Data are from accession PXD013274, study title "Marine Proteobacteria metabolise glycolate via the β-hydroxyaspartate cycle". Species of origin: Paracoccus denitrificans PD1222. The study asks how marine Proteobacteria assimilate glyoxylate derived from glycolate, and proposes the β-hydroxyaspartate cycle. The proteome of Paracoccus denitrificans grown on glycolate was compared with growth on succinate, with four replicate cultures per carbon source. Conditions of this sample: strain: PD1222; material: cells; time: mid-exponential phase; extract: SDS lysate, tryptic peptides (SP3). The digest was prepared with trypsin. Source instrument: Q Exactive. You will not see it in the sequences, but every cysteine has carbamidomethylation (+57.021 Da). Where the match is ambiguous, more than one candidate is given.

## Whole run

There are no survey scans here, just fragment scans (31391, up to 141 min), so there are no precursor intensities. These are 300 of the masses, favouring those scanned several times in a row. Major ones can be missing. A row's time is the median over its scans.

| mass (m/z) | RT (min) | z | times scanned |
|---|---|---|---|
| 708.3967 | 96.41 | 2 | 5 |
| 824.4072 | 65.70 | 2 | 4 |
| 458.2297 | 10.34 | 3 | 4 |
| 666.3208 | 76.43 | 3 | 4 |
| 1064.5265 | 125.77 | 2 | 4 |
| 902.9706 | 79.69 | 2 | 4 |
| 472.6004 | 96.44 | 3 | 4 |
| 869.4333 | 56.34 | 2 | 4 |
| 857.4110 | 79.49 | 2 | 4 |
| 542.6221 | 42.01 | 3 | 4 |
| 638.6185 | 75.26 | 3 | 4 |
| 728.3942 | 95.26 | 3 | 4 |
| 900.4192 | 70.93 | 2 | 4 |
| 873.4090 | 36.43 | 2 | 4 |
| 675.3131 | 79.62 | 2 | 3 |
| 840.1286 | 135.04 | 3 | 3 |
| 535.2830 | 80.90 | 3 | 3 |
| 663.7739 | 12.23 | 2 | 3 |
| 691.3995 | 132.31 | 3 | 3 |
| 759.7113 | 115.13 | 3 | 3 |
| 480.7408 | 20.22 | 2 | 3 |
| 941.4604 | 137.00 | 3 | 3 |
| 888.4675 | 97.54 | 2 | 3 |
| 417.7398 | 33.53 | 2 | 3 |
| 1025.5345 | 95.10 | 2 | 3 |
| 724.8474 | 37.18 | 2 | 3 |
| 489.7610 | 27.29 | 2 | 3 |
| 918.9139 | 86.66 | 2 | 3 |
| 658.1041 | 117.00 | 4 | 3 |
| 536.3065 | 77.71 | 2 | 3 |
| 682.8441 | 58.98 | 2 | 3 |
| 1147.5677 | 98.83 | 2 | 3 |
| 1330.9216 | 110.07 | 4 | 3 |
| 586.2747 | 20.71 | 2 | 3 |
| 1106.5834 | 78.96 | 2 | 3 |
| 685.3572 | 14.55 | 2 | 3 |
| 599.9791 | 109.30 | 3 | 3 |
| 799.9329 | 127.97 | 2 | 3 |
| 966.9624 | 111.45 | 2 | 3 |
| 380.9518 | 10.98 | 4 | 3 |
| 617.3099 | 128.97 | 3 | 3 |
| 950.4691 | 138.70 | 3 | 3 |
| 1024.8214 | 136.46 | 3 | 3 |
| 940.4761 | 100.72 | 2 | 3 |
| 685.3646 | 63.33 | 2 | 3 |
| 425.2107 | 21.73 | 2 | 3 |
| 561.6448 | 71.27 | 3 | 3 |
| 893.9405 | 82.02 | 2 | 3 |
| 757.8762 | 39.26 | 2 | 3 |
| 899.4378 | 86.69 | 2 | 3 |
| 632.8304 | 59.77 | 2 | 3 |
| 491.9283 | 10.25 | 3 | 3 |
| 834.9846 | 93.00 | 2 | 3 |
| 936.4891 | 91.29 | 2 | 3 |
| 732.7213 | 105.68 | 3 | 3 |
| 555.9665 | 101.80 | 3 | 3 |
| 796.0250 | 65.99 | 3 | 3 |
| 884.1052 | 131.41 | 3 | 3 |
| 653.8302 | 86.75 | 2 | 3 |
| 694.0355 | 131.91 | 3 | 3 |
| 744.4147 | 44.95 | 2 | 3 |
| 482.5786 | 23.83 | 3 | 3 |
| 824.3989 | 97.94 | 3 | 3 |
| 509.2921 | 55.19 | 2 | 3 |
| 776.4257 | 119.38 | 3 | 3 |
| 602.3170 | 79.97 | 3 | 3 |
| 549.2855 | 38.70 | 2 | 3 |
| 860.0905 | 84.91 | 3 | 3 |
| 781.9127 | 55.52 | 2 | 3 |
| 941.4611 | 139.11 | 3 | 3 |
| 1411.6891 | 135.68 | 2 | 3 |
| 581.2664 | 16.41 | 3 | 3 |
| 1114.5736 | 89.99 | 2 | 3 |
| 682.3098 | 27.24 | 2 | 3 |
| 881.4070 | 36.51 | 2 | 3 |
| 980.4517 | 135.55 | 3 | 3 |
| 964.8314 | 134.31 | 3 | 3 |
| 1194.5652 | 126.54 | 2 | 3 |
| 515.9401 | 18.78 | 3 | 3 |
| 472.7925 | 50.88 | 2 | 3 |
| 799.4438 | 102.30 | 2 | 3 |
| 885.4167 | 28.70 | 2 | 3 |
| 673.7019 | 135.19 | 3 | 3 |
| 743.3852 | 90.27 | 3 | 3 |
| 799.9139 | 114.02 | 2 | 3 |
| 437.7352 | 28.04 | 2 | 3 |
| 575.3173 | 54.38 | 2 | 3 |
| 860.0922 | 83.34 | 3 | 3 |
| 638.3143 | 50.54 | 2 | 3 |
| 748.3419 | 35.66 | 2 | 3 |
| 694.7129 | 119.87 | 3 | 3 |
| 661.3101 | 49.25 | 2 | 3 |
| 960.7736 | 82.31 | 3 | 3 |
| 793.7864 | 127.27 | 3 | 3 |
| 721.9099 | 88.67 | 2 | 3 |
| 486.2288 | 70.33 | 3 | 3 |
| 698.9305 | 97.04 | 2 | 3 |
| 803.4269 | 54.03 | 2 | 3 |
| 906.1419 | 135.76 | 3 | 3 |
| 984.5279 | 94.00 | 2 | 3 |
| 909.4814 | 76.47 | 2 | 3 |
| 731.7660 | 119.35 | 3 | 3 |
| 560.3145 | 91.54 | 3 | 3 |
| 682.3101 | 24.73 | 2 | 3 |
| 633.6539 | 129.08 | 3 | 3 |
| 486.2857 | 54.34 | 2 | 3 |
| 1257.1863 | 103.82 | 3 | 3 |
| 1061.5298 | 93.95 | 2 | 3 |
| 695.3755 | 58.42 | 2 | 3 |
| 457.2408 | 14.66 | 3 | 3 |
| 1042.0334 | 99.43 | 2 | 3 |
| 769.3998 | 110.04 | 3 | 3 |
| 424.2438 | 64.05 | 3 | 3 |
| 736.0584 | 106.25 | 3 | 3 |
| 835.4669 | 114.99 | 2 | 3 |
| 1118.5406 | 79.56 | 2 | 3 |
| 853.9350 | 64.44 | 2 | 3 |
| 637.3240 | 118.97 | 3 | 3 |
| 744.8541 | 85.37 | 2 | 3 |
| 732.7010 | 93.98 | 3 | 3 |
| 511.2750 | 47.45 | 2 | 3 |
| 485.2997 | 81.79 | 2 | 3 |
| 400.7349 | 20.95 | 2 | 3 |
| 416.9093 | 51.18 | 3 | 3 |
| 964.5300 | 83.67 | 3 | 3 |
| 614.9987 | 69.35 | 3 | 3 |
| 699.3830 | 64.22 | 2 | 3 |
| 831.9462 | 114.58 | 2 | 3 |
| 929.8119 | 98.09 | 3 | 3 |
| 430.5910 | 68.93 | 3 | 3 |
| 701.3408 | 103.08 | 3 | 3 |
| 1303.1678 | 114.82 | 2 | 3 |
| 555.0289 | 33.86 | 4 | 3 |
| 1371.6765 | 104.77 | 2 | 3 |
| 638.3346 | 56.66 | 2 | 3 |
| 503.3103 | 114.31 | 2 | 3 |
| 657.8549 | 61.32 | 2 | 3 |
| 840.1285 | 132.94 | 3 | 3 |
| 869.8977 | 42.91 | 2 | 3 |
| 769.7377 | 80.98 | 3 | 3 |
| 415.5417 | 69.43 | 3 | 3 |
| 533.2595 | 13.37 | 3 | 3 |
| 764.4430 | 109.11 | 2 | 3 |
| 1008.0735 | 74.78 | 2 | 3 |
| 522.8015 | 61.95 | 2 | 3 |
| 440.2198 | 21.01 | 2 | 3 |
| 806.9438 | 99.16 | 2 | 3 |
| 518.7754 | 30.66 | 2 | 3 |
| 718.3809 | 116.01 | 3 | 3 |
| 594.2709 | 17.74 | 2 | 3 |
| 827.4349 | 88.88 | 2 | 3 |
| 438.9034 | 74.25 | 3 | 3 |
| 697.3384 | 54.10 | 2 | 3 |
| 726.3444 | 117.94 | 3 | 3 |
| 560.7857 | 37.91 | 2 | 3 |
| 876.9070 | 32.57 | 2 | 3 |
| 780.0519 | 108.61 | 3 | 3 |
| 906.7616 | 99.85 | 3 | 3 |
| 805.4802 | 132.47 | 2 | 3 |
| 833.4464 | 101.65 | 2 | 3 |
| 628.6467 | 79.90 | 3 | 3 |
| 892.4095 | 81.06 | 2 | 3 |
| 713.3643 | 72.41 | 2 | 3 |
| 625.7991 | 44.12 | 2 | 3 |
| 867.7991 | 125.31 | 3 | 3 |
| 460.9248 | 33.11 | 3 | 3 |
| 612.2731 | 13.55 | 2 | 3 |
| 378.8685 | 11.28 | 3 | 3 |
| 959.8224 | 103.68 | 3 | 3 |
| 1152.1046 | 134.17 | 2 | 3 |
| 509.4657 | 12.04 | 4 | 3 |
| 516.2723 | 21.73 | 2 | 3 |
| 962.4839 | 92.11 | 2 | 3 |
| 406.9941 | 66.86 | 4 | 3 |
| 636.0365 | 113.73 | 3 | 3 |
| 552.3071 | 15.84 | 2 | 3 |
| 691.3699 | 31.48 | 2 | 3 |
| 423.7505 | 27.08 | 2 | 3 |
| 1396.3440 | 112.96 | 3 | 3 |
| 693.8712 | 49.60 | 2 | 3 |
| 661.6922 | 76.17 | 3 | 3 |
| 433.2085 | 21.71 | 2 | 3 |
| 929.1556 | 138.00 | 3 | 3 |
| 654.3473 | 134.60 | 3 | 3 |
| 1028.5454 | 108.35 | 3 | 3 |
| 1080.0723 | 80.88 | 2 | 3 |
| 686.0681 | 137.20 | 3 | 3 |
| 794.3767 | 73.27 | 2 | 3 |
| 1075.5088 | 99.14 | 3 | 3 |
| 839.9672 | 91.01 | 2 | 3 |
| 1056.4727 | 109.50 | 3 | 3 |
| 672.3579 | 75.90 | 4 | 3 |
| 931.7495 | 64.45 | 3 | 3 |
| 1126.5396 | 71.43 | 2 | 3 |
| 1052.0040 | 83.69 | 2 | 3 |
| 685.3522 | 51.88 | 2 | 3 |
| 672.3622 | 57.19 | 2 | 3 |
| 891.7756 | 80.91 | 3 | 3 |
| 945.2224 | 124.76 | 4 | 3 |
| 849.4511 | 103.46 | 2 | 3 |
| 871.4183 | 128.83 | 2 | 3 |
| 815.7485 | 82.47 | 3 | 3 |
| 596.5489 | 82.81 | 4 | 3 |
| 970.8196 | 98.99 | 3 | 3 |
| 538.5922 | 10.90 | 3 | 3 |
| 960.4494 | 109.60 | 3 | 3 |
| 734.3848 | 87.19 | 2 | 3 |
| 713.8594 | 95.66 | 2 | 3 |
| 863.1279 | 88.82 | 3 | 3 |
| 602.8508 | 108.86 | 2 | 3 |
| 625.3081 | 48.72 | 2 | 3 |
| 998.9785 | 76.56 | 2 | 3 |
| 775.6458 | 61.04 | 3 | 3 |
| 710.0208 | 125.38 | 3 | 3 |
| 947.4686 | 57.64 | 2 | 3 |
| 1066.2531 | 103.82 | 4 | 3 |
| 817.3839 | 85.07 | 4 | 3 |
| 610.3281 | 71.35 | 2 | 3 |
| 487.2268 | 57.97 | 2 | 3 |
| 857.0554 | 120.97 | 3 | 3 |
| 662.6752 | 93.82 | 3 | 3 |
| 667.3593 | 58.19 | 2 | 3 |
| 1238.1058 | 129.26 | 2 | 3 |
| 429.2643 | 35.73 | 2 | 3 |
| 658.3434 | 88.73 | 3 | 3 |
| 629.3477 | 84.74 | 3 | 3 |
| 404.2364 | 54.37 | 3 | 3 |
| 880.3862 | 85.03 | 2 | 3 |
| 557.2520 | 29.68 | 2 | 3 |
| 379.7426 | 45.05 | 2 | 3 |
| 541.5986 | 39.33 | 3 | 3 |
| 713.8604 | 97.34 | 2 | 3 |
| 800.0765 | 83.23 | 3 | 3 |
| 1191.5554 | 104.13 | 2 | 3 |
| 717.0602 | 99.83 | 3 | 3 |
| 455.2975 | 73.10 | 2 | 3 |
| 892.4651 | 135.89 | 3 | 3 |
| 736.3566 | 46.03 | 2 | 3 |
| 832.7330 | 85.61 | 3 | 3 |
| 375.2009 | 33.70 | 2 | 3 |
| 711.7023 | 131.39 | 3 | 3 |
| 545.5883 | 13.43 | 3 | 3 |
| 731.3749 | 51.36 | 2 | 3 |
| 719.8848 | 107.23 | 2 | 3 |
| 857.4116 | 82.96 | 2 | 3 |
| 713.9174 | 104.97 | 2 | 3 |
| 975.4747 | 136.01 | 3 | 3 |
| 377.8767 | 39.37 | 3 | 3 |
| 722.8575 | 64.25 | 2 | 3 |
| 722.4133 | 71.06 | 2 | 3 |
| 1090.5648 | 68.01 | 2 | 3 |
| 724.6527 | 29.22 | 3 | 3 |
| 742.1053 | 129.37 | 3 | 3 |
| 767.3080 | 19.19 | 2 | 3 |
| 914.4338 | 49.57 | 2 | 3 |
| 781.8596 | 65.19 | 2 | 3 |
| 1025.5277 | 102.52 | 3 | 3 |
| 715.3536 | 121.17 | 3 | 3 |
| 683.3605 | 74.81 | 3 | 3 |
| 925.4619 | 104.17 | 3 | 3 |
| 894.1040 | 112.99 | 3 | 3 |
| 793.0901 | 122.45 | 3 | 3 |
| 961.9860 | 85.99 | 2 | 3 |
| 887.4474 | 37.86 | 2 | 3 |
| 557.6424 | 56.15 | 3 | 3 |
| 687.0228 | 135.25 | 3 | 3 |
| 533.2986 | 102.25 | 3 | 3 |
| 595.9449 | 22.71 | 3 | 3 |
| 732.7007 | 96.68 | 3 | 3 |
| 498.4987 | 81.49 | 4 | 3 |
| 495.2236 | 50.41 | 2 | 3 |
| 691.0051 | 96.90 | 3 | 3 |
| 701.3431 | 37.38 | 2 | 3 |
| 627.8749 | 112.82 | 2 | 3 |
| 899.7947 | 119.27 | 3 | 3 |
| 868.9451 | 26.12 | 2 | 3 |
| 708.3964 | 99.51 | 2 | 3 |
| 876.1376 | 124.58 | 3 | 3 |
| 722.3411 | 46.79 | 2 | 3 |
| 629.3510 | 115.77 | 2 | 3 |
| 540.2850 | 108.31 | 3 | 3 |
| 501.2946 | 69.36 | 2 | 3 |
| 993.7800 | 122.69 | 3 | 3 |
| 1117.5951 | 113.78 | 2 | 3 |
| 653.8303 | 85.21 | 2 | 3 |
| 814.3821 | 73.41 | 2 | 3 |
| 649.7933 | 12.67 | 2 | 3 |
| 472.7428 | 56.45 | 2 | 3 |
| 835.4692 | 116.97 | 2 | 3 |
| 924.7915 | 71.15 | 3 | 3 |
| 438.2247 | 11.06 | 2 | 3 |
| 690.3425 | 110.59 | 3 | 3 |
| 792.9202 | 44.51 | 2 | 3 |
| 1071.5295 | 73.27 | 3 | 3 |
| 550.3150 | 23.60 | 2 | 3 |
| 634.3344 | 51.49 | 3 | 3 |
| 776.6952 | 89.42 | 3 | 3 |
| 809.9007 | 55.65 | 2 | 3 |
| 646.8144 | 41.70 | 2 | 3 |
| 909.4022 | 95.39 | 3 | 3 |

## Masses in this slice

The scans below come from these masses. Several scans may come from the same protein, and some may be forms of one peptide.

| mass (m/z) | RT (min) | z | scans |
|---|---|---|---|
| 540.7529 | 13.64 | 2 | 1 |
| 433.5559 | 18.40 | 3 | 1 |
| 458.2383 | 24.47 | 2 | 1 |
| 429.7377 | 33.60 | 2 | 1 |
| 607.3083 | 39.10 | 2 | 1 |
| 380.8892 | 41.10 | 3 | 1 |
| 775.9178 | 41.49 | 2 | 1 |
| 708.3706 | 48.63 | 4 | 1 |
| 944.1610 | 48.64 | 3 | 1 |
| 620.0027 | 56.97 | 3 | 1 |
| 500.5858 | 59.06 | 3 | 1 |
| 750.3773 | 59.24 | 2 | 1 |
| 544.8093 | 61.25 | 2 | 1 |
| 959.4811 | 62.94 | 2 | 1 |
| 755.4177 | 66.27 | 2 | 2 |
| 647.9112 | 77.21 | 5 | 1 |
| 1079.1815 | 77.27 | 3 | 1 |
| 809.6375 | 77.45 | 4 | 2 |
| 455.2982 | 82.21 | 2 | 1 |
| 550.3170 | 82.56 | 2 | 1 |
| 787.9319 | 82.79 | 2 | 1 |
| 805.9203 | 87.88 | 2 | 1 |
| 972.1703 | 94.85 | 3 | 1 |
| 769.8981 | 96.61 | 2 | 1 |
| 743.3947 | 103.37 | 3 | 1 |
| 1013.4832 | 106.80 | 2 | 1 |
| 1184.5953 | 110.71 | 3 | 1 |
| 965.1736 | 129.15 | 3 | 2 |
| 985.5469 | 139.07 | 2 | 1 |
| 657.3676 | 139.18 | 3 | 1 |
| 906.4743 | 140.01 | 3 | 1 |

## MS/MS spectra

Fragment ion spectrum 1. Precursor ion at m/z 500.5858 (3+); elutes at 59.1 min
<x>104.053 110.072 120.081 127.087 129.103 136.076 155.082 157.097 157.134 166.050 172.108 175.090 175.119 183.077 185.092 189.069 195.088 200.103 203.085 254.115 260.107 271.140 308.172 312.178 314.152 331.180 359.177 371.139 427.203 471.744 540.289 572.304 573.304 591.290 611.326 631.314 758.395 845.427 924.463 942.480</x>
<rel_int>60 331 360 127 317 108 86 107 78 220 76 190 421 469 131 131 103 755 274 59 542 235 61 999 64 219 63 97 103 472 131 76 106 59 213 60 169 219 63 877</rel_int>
Sequence: AQAMGVPSFAIDHR (confidence 99%)
Source protein: Phosphoribosylglycinamide formyltransferase (purN, A1B8Z9)
Peak annotations:
312.178 → y2
942.480 → y8
200.103 → b2
260.107 → AMG internal
471.744 → y8++
183.077 → b2-NH3
175.119 → y1
120.081 → immonium F
110.072 → immonium H
129.103 → GV-CO internal
203.085 → AM internal
271.140 → b3
845.427 → y7
611.326 → y5
175.090 → AM-CO internal
758.395 → y6
185.092 → PS internal
189.069 → MG internal
540.289 → y4
157.097 → GV internal
427.203 → y3
172.108 → a2
359.177 → AMGV internal
924.463 → y8-H2O
631.314 → PSFAID internal
104.053 → immonium M
254.115 → b3-NH3

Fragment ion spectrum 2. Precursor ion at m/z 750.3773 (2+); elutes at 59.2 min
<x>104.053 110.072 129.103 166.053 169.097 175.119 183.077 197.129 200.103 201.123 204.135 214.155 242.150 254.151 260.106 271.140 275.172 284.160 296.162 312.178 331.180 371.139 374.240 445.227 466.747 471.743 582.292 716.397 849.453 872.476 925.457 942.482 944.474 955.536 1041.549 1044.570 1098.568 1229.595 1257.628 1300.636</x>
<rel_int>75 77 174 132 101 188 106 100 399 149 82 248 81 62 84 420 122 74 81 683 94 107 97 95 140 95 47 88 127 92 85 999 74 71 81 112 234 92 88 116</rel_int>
The same neutral mass as scan 1, in a different charge state and at about the same time. Recurring here: scan 1's b2, b3, y1, y2, y8 and y8++.
Sequence: AQAMGVPSFAIDHR (confidence 99%)
Source protein: Phosphoribosylglycinamide formyltransferase (purN, A1B8Z9)
Peak annotations:
942.482 → y8
312.178 → y2
271.140 → b3
200.103 → b2
1098.568 → y10
175.119 → y1
1300.636 → y12
183.077 → b2-NH3
197.129 → VP internal
471.743 → y8++
925.457 → y8-NH3
260.106 → AMG internal
1041.549 → y9
110.072 → immonium H
104.053 → immonium M
284.160 → VPS internal
254.151 → GVP internal

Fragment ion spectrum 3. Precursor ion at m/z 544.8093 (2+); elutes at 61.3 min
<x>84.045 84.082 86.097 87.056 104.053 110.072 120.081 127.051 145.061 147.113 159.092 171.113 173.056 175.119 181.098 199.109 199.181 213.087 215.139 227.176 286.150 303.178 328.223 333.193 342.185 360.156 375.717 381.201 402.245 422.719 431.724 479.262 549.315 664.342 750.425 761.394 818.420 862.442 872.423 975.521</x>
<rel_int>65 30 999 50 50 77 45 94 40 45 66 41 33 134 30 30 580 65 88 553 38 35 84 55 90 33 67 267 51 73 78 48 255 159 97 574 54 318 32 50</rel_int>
Sequence: ILTPDFVQR (confidence 99%)
Source protein: Phosphoribosylglycinamide formyltransferase (purN, A1B8Z9)
Peak annotations:
86.097 → immonium L/I
199.181 → a2
761.394 → y6
227.176 → b2
862.442 → y7
381.201 → y6++
549.315 → y4
664.342 → y5
175.119 → y1
215.139 → LT internal
328.223 → b3
431.724 → y7++
422.719 → y7-H2O++
213.087 → PD internal
84.045 → immonium Q-NH3
402.245 → y3
975.521 → y8
479.262 → y8-H2O++
120.081 → immonium F
171.113 → TP-CO internal
286.150 → y2-NH3
303.178 → y2
360.156 → PDF internal
181.098 → TP-H2O internal
199.109 → TP internal

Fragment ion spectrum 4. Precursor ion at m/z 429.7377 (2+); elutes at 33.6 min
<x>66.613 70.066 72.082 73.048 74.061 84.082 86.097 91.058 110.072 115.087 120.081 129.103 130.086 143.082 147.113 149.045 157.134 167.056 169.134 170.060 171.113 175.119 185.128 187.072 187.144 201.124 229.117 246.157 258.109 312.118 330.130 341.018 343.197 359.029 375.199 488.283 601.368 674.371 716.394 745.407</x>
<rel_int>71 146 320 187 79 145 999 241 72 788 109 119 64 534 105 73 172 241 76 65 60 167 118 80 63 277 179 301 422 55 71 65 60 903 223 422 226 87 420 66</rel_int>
Sequence: AADLLEAR (confidence 99%)
Source protein: Octanoyltransferase (lipB, A1B3D5)
Peak annotations:
86.097 → immonium L/I
115.087 → a2
143.082 → b2
258.109 → b3
488.283 → y4
716.394 → y6
246.157 → y2
201.124 → DL-CO internal
601.368 → y5
375.199 → y3
229.117 → DL internal
175.119 → y1
187.072 → AD internal

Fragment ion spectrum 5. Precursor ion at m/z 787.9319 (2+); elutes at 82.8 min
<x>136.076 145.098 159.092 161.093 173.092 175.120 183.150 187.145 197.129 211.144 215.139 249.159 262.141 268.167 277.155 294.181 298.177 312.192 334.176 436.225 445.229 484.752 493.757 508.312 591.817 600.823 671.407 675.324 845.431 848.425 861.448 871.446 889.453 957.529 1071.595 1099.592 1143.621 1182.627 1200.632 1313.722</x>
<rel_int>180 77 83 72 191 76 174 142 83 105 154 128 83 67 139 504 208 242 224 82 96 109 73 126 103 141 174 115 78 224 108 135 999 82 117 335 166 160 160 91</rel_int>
Sequence: RFQAGDLTPITLTAA (confidence 55%); else RFAQGDLTPITLTAA (confidence 20%)
Peak annotations under the best match:
889.453 → b8
294.181 → LTP-H2O internal
1099.592 → b10
312.192 → LTP internal
173.092 → TA internal
183.150 → PI-CO internal
1143.621 → y12
1200.632 → b11
1182.627 → b11-H2O
215.139 → LT internal
187.145 → LT-CO internal
600.823 → b11++
871.446 → b8-H2O
1071.595 → a10
675.324 → b6
484.752 → b9-H2O++
211.144 → PI internal
591.817 → b11-H2O++
445.229 → b8++
1313.722 → b12
262.141 → y3
197.129 → LT-H2O internal
436.225 → b8-H2O++
145.098 → TA-CO internal
493.757 → b9++
161.093 → y2

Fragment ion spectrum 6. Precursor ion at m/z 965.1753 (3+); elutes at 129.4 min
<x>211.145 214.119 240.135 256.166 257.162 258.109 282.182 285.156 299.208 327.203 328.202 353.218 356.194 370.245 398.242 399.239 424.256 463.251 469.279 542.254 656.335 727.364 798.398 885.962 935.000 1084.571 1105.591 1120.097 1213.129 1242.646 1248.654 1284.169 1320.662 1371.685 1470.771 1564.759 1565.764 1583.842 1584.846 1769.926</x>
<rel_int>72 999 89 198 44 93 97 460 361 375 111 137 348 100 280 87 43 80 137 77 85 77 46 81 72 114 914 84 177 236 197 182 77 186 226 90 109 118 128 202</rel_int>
Sequence: AAAIAAGEAGELVWLVEHPPLYTAGTSAK (confidence 99%)
Source protein: Octanoyltransferase (lipB, A1B3D5)
Peak annotations:
214.119 → b3
1105.591 → y11
327.203 → b4
299.208 → a4
398.242 → b5
1242.646 → y12
1470.771 → y14
1769.926 → y16
256.166 → AAI internal
1248.654 → y24++
1371.685 → y13
1284.169 → y25++
1213.129 → y23++
469.279 → b6
1584.846 → y15 iso1
1583.842 → y15
1084.571 → y20++
370.245 → a5
258.109 → AGE internal
399.239 → LVW internal
1120.097 → y21++
885.962 → b18-H2O++
463.251 → y5
727.364 → y14-NH3++
211.145 → PL internal
935.000 → y17++
798.398 → y8

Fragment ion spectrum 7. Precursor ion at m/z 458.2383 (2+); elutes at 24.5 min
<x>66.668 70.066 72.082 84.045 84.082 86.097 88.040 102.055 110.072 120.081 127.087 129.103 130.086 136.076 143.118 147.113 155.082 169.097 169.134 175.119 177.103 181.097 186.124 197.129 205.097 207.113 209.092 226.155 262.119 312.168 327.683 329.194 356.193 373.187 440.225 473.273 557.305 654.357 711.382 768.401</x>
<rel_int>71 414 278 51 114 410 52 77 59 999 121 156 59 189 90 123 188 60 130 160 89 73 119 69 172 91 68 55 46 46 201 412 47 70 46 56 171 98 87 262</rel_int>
Sequence: FGGPVEPGR (confidence 99%)
Source protein: UPF0301 protein Pden_0436 (Pden_0436, A1AZ56)
Peak annotations:
120.081 → immonium F
70.066 → immonium P
329.194 → y3
72.082 → immonium V
768.401 → y8
327.683 → y6++
155.082 → GP internal
205.097 → b2
557.305 → y5
175.119 → y1
169.134 → PV-CO internal
127.087 → GP-CO internal
654.357 → y6
177.103 → a2
711.382 → y7
102.055 → immonium E
197.129 → PV internal
84.045 → immonium E-H2O
356.193 → y7++
440.225 → y4-H2O
312.168 → y3-NH3
262.119 → b3

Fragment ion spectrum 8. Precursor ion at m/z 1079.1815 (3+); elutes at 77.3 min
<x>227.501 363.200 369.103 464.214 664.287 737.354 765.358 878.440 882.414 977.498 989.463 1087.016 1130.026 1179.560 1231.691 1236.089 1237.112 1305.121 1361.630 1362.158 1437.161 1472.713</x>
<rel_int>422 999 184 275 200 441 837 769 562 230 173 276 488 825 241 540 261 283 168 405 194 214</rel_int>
Sequence: VGDELGGHIVSGHVDGVAVIEEMRDEGDSTR (confidence 90%)
Source protein: Riboflavin synthase (Pden_1557, A1B2B3)
Peak annotations:
363.200 → y3
765.358 → b8
1179.560 → y22++
878.440 → b9
882.414 → y16++
1236.089 → y23++
1130.026 → y21++
737.354 → a8
977.498 → b10
1472.713 → b15
664.287 → y6
1437.161 → b28++
989.463 → y18++
1361.630 → y26++

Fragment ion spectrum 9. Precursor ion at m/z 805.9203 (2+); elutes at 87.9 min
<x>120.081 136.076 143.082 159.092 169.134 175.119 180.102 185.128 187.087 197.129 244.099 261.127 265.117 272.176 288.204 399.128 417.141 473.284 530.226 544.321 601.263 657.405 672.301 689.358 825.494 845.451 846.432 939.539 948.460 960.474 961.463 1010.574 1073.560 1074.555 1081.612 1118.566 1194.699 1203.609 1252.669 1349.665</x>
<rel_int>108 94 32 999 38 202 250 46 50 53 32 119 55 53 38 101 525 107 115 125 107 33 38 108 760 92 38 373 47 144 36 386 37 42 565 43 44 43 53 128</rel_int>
Sequence: DDWIAANPALAGGLAR (confidence 99%)
Source protein: Putative ABC transporter periplasmic solute-binding protein (Pden_2355, A1B4K1)
Peak annotations:
159.092 → immonium W
825.494 → y9
1081.612 → y12
417.141 → b3
1010.574 → y11
939.539 → y10
175.119 → y1
544.321 → y6
530.226 → b4
473.284 → y5
601.263 → b5
399.128 → b3-H2O
185.128 → IA internal
1194.699 → y13
672.301 → b6
657.405 → y7
143.082 → AA internal

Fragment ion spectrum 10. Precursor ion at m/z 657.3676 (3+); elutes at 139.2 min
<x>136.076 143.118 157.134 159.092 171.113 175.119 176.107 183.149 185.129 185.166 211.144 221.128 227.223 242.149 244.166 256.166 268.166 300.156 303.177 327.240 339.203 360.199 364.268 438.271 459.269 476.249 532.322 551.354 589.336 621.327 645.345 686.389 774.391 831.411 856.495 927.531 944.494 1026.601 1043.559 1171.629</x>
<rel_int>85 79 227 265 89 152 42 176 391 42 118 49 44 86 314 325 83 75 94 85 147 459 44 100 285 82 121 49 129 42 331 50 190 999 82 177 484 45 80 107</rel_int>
Sequence: LAAVYAPIGAVIGEWVGGAR (confidence 99%)
Source protein: Binding-protein-dependent transport systems inner membrane component (Pden_0033, A1AY06)
Peak annotations:
831.411 → y8
944.494 → y9
360.199 → y4
185.129 → b2
645.345 → y6
256.166 → b3
459.269 → y5
159.092 → immonium W
157.134 → a2
774.391 → y7
927.531 → b10
183.149 → PI-CO internal
175.119 → y1
339.203 → APIG internal
589.336 → b6
211.144 → PI internal
1171.629 → y12
438.271 → PIGAV internal
303.177 → y3
171.113 → AV internal
242.149 → AAV internal
136.076 → immonium Y
268.166 → PIG internal
856.495 → b9
1043.559 → y10
143.118 → AV-CO internal
300.156 → IGE internal
686.389 → b7
551.354 → PIGAVI internal
1026.601 → b11

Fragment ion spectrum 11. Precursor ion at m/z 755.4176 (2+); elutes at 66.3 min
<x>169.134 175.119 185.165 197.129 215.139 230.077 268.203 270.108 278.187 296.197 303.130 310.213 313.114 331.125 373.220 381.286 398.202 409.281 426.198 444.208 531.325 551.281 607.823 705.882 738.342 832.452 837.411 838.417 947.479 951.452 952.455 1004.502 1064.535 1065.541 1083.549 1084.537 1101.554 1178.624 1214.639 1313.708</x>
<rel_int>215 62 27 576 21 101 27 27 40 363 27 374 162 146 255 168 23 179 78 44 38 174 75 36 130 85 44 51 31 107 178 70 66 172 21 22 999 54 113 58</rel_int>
Sequence: VPVLPGDTAETLAAR (confidence 99%)
Source protein: Phosphoribosylglycinamide formyltransferase (purN, A1B8Z9)
Peak annotations:
1101.554 → y11
197.129 → b2
310.213 → PVL internal
296.197 → b3
169.134 → a2
409.281 → b4
551.281 → y11++
381.286 → a4
1214.639 → y12
832.452 → y8
607.823 → y12++
1004.502 → y10
175.119 → y1
1313.708 → y13
278.187 → b3-H2O
531.325 → y5
705.882 → y14++
947.479 → y9
268.203 → a3
270.108 → PGD internal
1084.537 → y11-NH3
215.139 → TL internal
1083.549 → y11-H2O

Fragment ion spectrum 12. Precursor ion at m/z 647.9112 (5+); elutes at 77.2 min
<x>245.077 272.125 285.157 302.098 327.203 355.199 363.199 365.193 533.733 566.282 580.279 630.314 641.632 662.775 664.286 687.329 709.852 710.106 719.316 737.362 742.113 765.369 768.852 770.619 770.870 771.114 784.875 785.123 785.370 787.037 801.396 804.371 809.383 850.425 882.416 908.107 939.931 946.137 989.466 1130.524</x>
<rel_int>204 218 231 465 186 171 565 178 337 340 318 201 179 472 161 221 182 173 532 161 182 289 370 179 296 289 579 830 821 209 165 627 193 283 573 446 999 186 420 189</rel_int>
The same neutral mass as scan 8, in a different charge state and at about the same time. The peaks in common include that scan's y3, y6, y16++ and y18++.
Sequence: VGDELGGHIVSGHVDGVAVIEEMRDEGDSTR (confidence 90%)
Source protein: Riboflavin synthase (Pden_1557, A1B2B3)
Peak annotations:
939.931 → y17++
804.371 → y14++
882.416 → y16++
363.199 → y3
719.316 → y12++
662.775 → y11++
302.098 → GDE internal
908.107 → y26+++
989.466 → y18++
768.852 → y13++
533.733 → y9++
765.369 → b16++
850.425 → b18++
272.125 → b3
245.077 → DE internal
327.203 → GVAV internal
365.193 → LGGH internal
664.286 → y6

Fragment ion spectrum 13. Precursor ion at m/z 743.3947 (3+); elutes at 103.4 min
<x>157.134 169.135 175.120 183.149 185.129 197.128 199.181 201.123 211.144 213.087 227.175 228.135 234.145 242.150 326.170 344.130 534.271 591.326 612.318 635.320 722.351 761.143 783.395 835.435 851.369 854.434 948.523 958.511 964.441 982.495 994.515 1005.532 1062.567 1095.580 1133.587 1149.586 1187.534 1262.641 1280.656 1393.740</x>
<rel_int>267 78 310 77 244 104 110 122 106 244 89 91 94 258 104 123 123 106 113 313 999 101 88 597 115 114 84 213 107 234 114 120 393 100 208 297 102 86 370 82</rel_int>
Sequence: GALAATRPDELAGGLLSTMVER (confidence 99%)
Source protein: Acetyl-CoA acetyltransferase (Pden_3226, A1B713)
Peak annotations:
722.351 → y6
835.435 → y7
1062.567 → y10
1280.656 → b14
635.320 → y5
175.120 → y1
1149.586 → b12-NH3
157.134 → AL-CO internal
242.150 → b3
185.129 → AL internal
213.087 → PD internal
982.495 → b10
958.511 → y18++
1133.587 → y11
534.271 → y4
201.123 → LS internal
1005.532 → y9
612.318 → b13++
199.181 → LL-CO internal
1095.580 → b11
228.135 → GGL internal
227.175 → LL internal
1262.641 → b14-H2O
948.523 → y8
1393.740 → b15

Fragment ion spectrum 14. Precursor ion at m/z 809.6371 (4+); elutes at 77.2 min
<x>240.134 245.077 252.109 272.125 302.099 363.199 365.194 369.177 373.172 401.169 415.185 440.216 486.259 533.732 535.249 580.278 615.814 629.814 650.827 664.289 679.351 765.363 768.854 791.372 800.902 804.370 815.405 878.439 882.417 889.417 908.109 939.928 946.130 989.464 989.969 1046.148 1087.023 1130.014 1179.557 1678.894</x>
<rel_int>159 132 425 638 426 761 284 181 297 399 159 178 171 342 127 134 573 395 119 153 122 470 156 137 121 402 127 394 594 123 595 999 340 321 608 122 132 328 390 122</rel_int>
The same neutral mass as scan 12, at another charge and at about the same time. Recurring here: scan 12's y6, y9++, y13++, y14++, y16++, y17++, y18++ and y26+++.
Sequence: VGDELGGHIVSGHVDGVAVIEEMRDEGDSTR (confidence 99%)
Source protein: Riboflavin synthase (Pden_1557, A1B2B3)
Peak annotations:
939.928 → y17++
363.199 → y3
272.125 → b3
989.969 → y18++ iso1
908.109 → y26+++
882.417 → y16++
765.363 → b8
302.099 → GDE internal
252.109 → GGH internal
804.370 → y14++
401.169 → b4
629.814 → b13++
878.439 → b9
1179.557 → y22++
533.732 → y9++
1130.014 → y21++
989.464 → y18++
373.172 → a4
365.194 → LGGH internal
415.185 → GDEL internal
768.854 → y13++
664.289 → y6
245.077 → DE internal
535.249 → y5
1046.148 → y30+++
679.351 → b14++

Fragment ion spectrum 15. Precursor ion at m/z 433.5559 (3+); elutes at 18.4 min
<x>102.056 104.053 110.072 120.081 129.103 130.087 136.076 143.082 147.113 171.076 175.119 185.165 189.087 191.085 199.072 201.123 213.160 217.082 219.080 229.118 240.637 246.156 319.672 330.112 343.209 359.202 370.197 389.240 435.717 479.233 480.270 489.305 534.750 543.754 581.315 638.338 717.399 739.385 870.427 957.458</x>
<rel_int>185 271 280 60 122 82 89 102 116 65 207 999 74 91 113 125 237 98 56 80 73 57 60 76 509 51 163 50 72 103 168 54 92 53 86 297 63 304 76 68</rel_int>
Sequence: LVESMTGTHPAR (confidence 99%)
Source protein: Phosphoribosylglycinamide formyltransferase (purN, A1B8Z9)
Peak annotations:
185.165 → a2
343.209 → y3
739.385 → y7
638.338 → y6
110.072 → immonium H
104.053 → immonium M
213.160 → b2
175.119 → y1
102.056 → immonium E
480.270 → y4
370.197 → y7++
201.123 → VE-CO internal
199.072 → ES-H2O internal
479.233 → y9++
217.082 → ES internal
534.750 → y10-H2O++
191.085 → SM-CO internal
581.315 → y5
229.118 → VE internal
870.427 → y8
189.087 → ES-CO internal
240.637 → y4++
435.717 → y8++
957.458 → y9
319.672 → y6++
246.156 → y2
219.080 → SM internal
543.754 → y10++

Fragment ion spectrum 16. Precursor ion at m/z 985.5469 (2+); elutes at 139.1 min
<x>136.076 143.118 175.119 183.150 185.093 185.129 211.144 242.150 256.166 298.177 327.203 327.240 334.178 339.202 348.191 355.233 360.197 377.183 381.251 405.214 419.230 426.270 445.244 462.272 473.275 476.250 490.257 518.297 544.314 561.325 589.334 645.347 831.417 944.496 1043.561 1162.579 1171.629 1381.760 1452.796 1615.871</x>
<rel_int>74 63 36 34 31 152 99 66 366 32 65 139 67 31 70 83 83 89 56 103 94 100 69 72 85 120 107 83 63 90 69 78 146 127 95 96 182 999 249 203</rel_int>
Same neutral mass as scan 10, in a different charge state and at about the same time. The peaks in common include scan 10's b6, y1, y4, y6, y8, y9, y10 and y12.
Sequence: LAAVYAPIGAVIGEWVGGAR (confidence 99%)
Source protein: Binding-protein-dependent transport systems inner membrane component (Pden_0033, A1AY06)
Peak annotations:
1381.760 → y14
256.166 → b3
1452.796 → y15
1615.871 → y16
1171.629 → y12
185.129 → b2
831.417 → y8
327.240 → a4
944.496 → y9
405.214 → AAVY internal
211.144 → PI internal
1043.561 → y10
360.197 → y4
518.297 → b5
355.233 → b4
645.347 → y6
136.076 → immonium Y
445.244 → YAPI internal
589.334 → b6
334.178 → AVY internal
242.150 → AAV internal
175.119 → y1
183.150 → PI-CO internal
339.202 → APIG internal

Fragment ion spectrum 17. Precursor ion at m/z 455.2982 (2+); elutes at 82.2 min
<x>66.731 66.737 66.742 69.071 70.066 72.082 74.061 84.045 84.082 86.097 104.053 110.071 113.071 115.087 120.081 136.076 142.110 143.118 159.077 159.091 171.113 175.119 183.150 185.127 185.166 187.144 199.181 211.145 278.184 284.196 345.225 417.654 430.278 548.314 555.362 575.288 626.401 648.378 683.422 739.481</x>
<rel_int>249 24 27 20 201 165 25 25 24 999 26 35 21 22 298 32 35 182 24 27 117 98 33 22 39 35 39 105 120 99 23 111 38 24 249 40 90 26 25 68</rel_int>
Sequence: GLLAPLGIR (confidence 98%)
Source protein: HlyC/CorC family transporter (Pden_1278, A1B1I9)
Peak annotations:
86.097 → immonium L/I
555.362 → y5
70.066 → immonium P
143.118 → a2
278.184 → y5++
171.113 → b2
211.145 → PL internal
284.196 → b3
175.119 → y1
626.401 → y6
739.481 → y7
183.150 → PL-CO internal
345.225 → y3
185.127 → LA internal

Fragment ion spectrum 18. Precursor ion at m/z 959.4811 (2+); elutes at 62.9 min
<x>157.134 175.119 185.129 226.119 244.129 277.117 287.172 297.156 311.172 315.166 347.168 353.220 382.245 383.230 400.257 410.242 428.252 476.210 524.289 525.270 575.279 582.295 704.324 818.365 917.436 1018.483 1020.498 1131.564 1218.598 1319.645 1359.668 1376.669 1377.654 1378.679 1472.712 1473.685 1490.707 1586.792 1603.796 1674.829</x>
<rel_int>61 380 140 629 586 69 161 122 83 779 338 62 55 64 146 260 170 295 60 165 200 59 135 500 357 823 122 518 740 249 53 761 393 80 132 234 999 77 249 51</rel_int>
Sequence: GSVALNGTSLTVNEVEGDR (confidence 99%)
Source protein: Riboflavin synthase (Pden_1557, A1B2B3)
Peak annotations:
1490.707 → y14
1018.483 → y9
315.166 → b4
1376.669 → y13
1218.598 → y11
226.119 → b3-H2O
244.129 → b3
1131.564 → y10
818.365 → y7
175.119 → y1
917.436 → y8
347.168 → y3
476.210 → y4
410.242 → b5-H2O
1319.645 → y12
1603.796 → y15
1473.685 → y14-NH3
575.279 → y5
428.252 → b5
525.270 → b6-NH3
287.172 → a4
400.257 → a5
185.129 → AL internal
704.324 → y6
1472.712 → y14-H2O
297.156 → b4-H2O
157.134 → AL-CO internal
524.289 → b6-H2O
1674.829 → y16

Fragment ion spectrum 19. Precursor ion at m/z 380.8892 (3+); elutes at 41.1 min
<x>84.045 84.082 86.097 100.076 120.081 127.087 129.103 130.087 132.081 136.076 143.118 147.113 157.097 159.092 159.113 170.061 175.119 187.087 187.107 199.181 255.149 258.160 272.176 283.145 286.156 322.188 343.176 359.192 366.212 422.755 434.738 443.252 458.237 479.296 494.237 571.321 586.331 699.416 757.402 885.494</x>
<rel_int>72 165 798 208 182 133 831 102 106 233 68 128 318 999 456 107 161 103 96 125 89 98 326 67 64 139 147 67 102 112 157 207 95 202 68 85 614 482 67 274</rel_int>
Sequence: VGVWIARPDK (confidence 99%)
Source protein: Octanoyltransferase (lipB, A1B3D5)
Peak annotations:
159.092 → immonium W
129.103 → a2
86.097 → immonium L/I
586.331 → y5
699.416 → y6
157.097 → b2
885.494 → y7
443.252 → y7++
84.082 → immonium K-NH3
434.738 → y7-NH3++
343.176 → GVW internal
147.113 → y1
130.087 → y1-NH3
258.160 → VW-CO internal
359.192 → y3
286.156 → VW internal

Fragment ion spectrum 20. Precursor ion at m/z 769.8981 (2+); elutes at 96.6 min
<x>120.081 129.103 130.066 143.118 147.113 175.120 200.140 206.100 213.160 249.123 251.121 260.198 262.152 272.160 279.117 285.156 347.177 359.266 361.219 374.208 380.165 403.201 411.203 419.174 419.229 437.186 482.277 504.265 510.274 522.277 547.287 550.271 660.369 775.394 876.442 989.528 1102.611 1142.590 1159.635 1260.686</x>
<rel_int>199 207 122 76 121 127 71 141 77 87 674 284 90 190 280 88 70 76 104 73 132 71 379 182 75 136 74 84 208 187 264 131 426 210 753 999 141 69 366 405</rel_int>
Sequence: MFTGIITDIGEVSR (confidence 99%)
Source protein: Riboflavin synthase (Pden_1557, A1B2B3)
Peak annotations:
989.528 → y9
876.442 → y8
251.121 → a2
660.369 → y6
1260.686 → y12
1159.635 → y11
279.117 → b2
547.287 → y5
775.394 → y7
120.081 → immonium F
272.160 → TGI internal
522.277 → a5
419.174 → b4-H2O
1102.611 → y10
437.186 → b4
380.165 → b3
550.271 → b5
175.120 → y1
361.219 → y3
262.152 → y2
249.123 → FT internal
419.229 → FTGI internal

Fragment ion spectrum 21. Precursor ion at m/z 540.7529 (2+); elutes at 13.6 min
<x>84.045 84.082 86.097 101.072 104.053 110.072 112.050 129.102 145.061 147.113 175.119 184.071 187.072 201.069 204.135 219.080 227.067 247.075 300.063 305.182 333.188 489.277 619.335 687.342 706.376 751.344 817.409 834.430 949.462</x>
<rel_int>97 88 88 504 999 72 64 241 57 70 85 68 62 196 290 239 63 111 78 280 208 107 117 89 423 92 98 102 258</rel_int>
Sequence: MDQSSNLTGK (confidence 99%)
Source protein: UPF0301 protein Pden_0436 (Pden_0436, A1AZ56)
Peak annotations:
104.053 → immonium M
101.072 → immonium Q
706.376 → y7
204.135 → y2
305.182 → y3
949.462 → y9
129.102 → y1-H2O
219.080 → a2
619.335 → y6
247.075 → b2
834.430 → y8
817.409 → y8-NH3
84.045 → immonium Q-NH3
84.082 → immonium K-NH3
86.097 → immonium L/I
147.113 → y1

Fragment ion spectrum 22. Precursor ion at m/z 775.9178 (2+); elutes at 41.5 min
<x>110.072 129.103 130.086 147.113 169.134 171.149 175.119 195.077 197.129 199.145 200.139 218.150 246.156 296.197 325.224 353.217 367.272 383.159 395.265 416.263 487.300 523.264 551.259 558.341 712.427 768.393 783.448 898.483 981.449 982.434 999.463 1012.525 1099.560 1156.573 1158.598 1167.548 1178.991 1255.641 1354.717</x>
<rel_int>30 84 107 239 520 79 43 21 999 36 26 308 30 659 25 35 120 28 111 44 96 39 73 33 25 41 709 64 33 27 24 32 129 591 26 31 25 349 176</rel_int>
Sequence: PVVVGSNDPQAAGLAR (confidence 99%)
Source protein: Phosphoribosylglycinamide formyltransferase (purN, A1B8Z9)
Peak annotations:
197.129 → b2
783.448 → y8
296.197 → b3
1156.573 → y12
169.134 → a2
1255.641 → y13
1354.717 → y14
1099.560 → y11
367.272 → a4
395.265 → b4
487.300 → y5
171.149 → VV-CO internal
898.483 → y9
416.263 → y4
175.119 → y1
768.393 → b8
199.145 → VV internal
558.341 → y6
1012.525 → y10
246.156 → y2

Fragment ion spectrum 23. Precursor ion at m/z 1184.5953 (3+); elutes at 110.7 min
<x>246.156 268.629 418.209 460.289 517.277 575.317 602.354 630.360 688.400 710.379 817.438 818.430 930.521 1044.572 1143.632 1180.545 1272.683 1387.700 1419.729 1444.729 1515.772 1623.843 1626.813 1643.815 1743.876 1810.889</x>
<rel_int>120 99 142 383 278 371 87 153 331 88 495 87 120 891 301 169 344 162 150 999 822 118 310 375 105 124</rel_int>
Sequence: FGVNVIPHTQAATTWGEVQAGDEVNLEIDTLAR (confidence 99%)
Source protein: Riboflavin synthase (Pden_1557, A1B2B3)
Peak annotations:
1444.729 → y13
1044.572 → y9
1515.772 → y14
817.438 → y7
460.289 → y4
1643.815 → y15
575.317 → y5
1272.683 → y11
688.400 → y6
1626.813 → y15-NH3
1143.632 → y10
517.277 → b5
1387.700 → y12
630.360 → b6
1419.729 → b14-H2O
418.209 → b4
930.521 → y8
246.156 → y2
1623.843 → b15
710.379 → b7-NH3

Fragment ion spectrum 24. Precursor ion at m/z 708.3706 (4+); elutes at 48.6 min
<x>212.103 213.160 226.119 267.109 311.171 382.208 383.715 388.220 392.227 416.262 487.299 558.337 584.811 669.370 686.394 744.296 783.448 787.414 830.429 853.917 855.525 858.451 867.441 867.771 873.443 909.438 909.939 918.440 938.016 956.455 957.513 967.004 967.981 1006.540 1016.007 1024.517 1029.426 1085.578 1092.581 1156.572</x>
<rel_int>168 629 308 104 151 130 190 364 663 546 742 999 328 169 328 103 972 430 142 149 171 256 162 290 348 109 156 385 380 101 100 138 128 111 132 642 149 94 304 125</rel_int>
Compared with scan 22, the neutral mass is about 1279.63 Da heavier. The peaks in common include scan 22's y4, y5, y6, y8 and y12.
Sequence: LVESMTGTHPARPVVVGSNDPQAAGLAR (confidence 90%)
Source protein: Phosphoribosylglycinamide formyltransferase (purN, A1B8Z9)
Peak annotations:
558.337 → y6
783.448 → y8
487.299 → y5
392.227 → y8++
1024.517 → b20++
213.160 → b2
416.262 → y4
938.016 → y19++
873.443 → y26+++
686.394 → y7
226.119 → PQ internal
383.715 → y8-NH3++
669.370 → y7-NH3
830.429 → y25+++
967.004 → b19++
1016.007 → b20-NH3++
1156.572 → y12
1006.540 → y20++
956.455 → b9
1085.578 → y22++

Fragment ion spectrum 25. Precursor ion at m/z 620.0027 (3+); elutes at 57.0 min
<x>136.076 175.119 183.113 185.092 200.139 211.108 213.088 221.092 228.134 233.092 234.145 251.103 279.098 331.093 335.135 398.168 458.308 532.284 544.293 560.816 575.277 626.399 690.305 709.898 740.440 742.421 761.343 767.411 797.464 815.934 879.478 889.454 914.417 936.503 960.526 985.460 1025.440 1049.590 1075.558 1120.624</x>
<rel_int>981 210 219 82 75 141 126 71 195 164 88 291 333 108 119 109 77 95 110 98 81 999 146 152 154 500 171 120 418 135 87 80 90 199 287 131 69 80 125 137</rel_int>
Sequence: LNPDGGAIALGHPLGATGAR (confidence 99%)
Source protein: Acetyl-CoA acetyltransferase (Pden_3226, A1B713)
Peak annotations:
742.421 → y8
175.119 → y1
936.503 → y10
228.134 → b2
709.898 → y16++
211.108 → b2-NH3
1120.624 → y12
815.934 → y18++
767.411 → y17++
544.293 → y18+++
398.168 → PDGGA internal
560.816 → y12++
532.284 → y6
879.478 → y9
1049.590 → y11
200.139 → a2
Looks chimeric with: YDYGNPAALVR (2+), giving b2 279.098, y4 458.308, y6 626.399, y7 740.440, y8 797.464, y9 960.526, y10 1075.558

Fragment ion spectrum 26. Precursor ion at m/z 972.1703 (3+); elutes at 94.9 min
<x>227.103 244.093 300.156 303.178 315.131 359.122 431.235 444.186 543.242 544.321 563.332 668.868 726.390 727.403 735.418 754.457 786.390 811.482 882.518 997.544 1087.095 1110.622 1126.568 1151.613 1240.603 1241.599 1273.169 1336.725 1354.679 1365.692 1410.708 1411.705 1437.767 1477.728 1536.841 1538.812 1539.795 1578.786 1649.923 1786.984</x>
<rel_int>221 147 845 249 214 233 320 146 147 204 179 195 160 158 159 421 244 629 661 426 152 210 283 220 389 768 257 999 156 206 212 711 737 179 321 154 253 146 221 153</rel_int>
Sequence: AIDAGDAEAGASVHLVTPELDAGPILGQAR (confidence 98%)
Source protein: Phosphoribosylglycinamide formyltransferase (purN, A1B8Z9)
Peak annotations:
1336.725 → y13
300.156 → b3
1437.767 → y14
882.518 → y9
811.482 → y8
997.544 → y10
754.457 → y7
1536.841 → y15
431.235 → y4
359.122 → DAGD internal
227.103 → PE internal
1649.923 → y16
315.131 → AGDA internal
1110.622 → y11
1365.692 → y28++
544.321 → y5
668.868 → y13++
1477.728 → b16
1786.984 → y17
244.093 → DAG internal
543.242 → b6
1578.786 → b17

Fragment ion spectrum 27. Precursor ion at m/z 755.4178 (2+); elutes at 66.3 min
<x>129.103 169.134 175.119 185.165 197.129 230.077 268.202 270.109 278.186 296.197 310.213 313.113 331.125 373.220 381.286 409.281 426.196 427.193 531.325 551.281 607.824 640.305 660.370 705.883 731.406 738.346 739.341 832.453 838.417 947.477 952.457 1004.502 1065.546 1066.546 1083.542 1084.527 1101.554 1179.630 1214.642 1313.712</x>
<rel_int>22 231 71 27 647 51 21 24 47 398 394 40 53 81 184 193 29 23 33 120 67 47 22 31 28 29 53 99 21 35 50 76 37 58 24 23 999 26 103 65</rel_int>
The same precursor as scan 11 and at about the same time. Shared peaks include scan 11's y9, y10, y11, y11++, y12, y12++, y13 and y14++.
Sequence: VPVLPGDTAETLAAR (confidence 99%)
Source protein: Phosphoribosylglycinamide formyltransferase (purN, A1B8Z9)
Peak annotations:
1101.554 → y11
197.129 → b2
296.197 → b3
310.213 → PVL internal
169.134 → a2
409.281 → b4
381.286 → a4
551.281 → y11++
1214.642 → y12
832.453 → y8
1004.502 → y10
175.119 → y1
607.824 → y12++
1313.712 → y13
278.186 → b3-H2O
947.477 → y9
531.325 → y5
705.883 → y14++
731.406 → y7
270.109 → PGD internal
1083.542 → y11-H2O
1084.527 → y11-NH3
660.370 → y6
268.202 → a3

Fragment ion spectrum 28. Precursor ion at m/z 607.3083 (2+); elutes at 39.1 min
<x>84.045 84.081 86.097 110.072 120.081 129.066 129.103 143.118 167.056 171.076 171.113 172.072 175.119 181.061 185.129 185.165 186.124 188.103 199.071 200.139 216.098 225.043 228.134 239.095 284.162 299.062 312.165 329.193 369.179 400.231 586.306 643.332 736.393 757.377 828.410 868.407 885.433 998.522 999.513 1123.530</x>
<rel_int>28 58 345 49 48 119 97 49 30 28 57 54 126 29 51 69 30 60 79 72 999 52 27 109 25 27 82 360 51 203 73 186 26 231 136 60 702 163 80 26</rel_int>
Sequence: TNIGANGWAPGR (confidence 99%)
Source protein: Riboflavin synthase (Pden_1557, A1B2B3)
Peak annotations:
216.098 → b2
329.193 → y3
86.097 → immonium L/I
757.377 → y7
400.231 → y4
643.332 → y6
998.522 → y10
828.410 → y8
175.119 → y1
129.066 → GA internal
312.165 → y3-NH3
199.071 → b2-NH3
586.306 → y5
200.139 → NI-CO internal
188.103 → a2
171.113 → IG internal
172.072 → NG internal
369.179 → b4-NH3
143.118 → IG-CO internal
228.134 → NI internal

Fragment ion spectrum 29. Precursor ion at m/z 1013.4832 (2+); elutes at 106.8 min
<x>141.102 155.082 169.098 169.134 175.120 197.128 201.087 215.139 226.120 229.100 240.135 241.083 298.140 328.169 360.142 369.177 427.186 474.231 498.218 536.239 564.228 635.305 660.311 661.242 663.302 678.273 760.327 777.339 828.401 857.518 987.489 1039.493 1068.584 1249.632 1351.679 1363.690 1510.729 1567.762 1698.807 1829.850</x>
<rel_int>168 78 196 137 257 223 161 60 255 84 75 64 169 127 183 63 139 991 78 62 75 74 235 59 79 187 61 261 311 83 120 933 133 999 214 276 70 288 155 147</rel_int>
Sequence: VPMMGFNPLPNPAWPSDR (confidence 99%)
Source protein: Acetyl-CoA acetyltransferase (Pden_3226, A1B713)
Peak annotations:
1249.632 → y11
474.231 → y4
1039.493 → y9
828.401 → y7
1567.762 → y14
1363.690 → y12
777.339 → b7
175.120 → y1
660.311 → y5
197.128 → b2
169.098 → PA internal
678.273 → PMMGFN internal
360.142 → PMM internal
141.102 → PA-CO internal
1698.807 → y15
1829.850 → y16
169.134 → a2
328.169 → b3
987.489 → b9
229.100 → PM internal
663.302 → b6
498.218 → b5-H2O
564.228 → PMMGF internal
635.305 → a6
1510.729 → y13
760.327 → b7-NH3

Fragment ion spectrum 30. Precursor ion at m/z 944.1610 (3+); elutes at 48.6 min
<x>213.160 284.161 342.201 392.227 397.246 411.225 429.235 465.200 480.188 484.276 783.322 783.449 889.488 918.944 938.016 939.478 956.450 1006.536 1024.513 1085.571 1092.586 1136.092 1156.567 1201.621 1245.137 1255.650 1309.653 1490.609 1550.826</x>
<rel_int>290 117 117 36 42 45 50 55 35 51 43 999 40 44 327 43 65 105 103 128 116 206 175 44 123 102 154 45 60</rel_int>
The same neutral mass as scan 24, in a different charge state and at about the same time. Recurring here: that scan's b9, b20++, y8, y8++, y12, y19++, y20++ and y22++.
Sequence: LVESMTGTHPARPVVVGSNDPQAAGLAR (confidence 90%)
Source protein: Phosphoribosylglycinamide formyltransferase (purN, A1B8Z9)
Peak annotations:
783.449 → y8
938.016 → y19++
213.160 → b2
1136.092 → y23++
1156.567 → y12
1309.653 → y26++
1085.571 → y22++
1245.137 → y25++
342.201 → b3
1006.536 → y20++
1024.513 → b20++
1255.650 → y13
956.450 → b9
1550.826 → y16
429.235 → b4
411.225 → b4-H2O
1201.621 → y24++
889.488 → y18++
392.227 → y8++

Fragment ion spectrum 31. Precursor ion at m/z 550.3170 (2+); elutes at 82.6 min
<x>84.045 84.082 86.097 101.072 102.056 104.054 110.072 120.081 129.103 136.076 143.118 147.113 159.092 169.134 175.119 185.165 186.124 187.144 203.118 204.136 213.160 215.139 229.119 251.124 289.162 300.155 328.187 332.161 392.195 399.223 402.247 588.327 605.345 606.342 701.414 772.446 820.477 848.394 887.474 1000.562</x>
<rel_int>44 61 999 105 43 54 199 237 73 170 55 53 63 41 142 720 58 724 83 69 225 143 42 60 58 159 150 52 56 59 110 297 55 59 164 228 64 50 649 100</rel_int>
Sequence: VLDALWLNR (confidence 99%)
Source protein: Binding-protein-dependent transport systems inner membrane component (Pden_0033, A1AY06)
Peak annotations:
86.097 → immonium L/I
185.165 → a2
887.474 → y7
588.327 → y4
772.446 → y6
213.160 → b2
701.414 → y5
300.155 → LDA internal
328.187 → b3
175.119 → y1
402.247 → y3
1000.562 → y8
159.092 → immonium W
399.223 → b4
289.162 → y2
229.119 → LD internal

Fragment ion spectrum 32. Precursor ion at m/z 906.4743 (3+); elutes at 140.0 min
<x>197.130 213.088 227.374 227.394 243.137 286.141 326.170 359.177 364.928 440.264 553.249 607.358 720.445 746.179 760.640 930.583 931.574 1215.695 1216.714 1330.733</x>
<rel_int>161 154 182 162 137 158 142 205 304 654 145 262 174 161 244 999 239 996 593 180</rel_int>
Sequence: EIMSVETAAGDLGLDPSTPLLGYVLR (confidence 60%)
Source protein: Putative ABC transporter periplasmic solute-binding protein (Pden_2355, A1B4K1), if the peptide is right
Peak annotations:
930.583 → y8
1215.695 → y11
607.358 → y5
1330.733 → y12
720.445 → y6
286.141 → GDL internal
213.088 → DP internal
326.170 → LDP internal
243.137 → b2

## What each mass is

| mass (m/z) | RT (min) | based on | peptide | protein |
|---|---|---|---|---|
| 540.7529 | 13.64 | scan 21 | MDQSSNLTGK | Pden_0436 |
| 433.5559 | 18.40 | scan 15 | LVESMTGTHPAR | purN |
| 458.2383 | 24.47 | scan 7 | FGGPVEPGR | Pden_0436 |
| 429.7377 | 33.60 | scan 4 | AADLLEAR | lipB |
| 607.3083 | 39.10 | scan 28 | TNIGANGWAPGR | Riboflavin synthase (A1B2B3) |
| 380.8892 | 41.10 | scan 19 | VGVWIARPDK | lipB |
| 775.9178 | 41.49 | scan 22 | PVVVGSNDPQAAGLAR | purN |
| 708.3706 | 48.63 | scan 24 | LVESMTGTHPARPVVVGSNDPQAAGLAR | purN |
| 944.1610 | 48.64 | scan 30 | LVESMTGTHPARPVVVGSNDPQAAGLAR | purN |
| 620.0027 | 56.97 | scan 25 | LNPDGGAIALGHPLGATGAR | Acetyl-CoA acetyltransferase (A1B713) |
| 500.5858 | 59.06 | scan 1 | AQAMGVPSFAIDHR | purN |
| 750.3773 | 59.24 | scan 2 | AQAMGVPSFAIDHR | purN |
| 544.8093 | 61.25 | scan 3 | ILTPDFVQR | purN |
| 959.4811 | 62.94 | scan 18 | GSVALNGTSLTVNEVEGDR | Riboflavin synthase (A1B2B3) |
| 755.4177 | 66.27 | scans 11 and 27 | VPVLPGDTAETLAAR | purN |
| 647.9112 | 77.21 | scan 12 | VGDELGGHIVSGHVDGVAVIEEMRDEGDSTR | Riboflavin synthase (A1B2B3) |
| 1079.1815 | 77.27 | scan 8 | VGDELGGHIVSGHVDGVAVIEEMRDEGDSTR | Riboflavin synthase (A1B2B3) |
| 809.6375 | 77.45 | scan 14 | VGDELGGHIVSGHVDGVAVIEEMRDEGDSTR | Riboflavin synthase (A1B2B3) |
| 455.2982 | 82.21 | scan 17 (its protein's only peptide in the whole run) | GLLAPLGIR | HlyC/CorC family transporter (A1B1I9) (rests on one peptide) |
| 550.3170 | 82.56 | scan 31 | VLDALWLNR | Binding-protein-dependent transport systems inner membrane component (A1AY06) |
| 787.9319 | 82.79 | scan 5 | RFQAGDLTPITLTAA (uncertain) | - |
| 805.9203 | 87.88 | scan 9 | DDWIAANPALAGGLAR | Putative ABC transporter periplasmic solute-binding protein (A1B4K1) |
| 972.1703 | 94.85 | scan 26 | AIDAGDAEAGASVHLVTPELDAGPILGQAR | purN |
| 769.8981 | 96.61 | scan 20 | MFTGIITDIGEVSR | Riboflavin synthase (A1B2B3) |
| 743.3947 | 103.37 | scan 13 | GALAATRPDELAGGLLSTMVER | Acetyl-CoA acetyltransferase (A1B713) |
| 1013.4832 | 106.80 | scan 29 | VPMMGFNPLPNPAWPSDR | Acetyl-CoA acetyltransferase (A1B713) |
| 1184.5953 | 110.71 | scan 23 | FGVNVIPHTQAATTWGEVQAGDEVNLEIDTLAR | Riboflavin synthase (A1B2B3) |
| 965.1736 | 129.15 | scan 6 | AAAIAAGEAGELVWLVEHPPLYTAGTSAK | lipB |
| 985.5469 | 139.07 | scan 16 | LAAVYAPIGAVIGEWVGGAR | Binding-protein-dependent transport systems inner membrane component (A1AY06) |
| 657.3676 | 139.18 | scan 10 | LAAVYAPIGAVIGEWVGGAR | Binding-protein-dependent transport systems inner membrane component (A1AY06) |
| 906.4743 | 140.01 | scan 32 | EIMSVETAAGDLGLDPSTPLLGYVLR (uncertain) | Putative ABC transporter periplasmic solute-binding protein (A1B4K1), if the peptide is right |

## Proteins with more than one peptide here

- Scans 1, 2, 3, 11, 15, 22, 24, 26, 27 and 30: 7 peptides of Phosphoribosylglycinamide formyltransferase (purN, A1B8Z9). These scans cover residues 18-59, 92-100 and 125-169 of its 198 residues.
- Scans 4, 6 and 19: 3 peptides of Octanoyltransferase (lipB, A1B3D5). These scans cover residues 24-60 and 124-133 of its 218 residues.
- Scans 7 and 21: 2 peptides of UPF0301 protein Pden_0436 (Pden_0436, A1AZ56). These scans cover residues 1-10 and 74-82 of its 190 residues.
- Scans 8, 12, 14, 18, 20, 23 and 28: 5 peptides of Riboflavin synthase (Pden_1557, A1B2B3). These scans cover residues 1-14, 69-80, 90-120 and 137-188 of its 197 residues.
- Scans 10, 16 and 31: 2 peptides of Binding-protein-dependent transport systems inner membrane component (Pden_0033, A1AY06). These scans cover residues 35-43 and 175-194 of its 243 residues.
- Scans 13, 25 and 29: 3 peptides of Acetyl-CoA acetyltransferase (Pden_3226, A1B713). These scans cover residues 20-41, 123-140 and 318-337 of its 373 residues.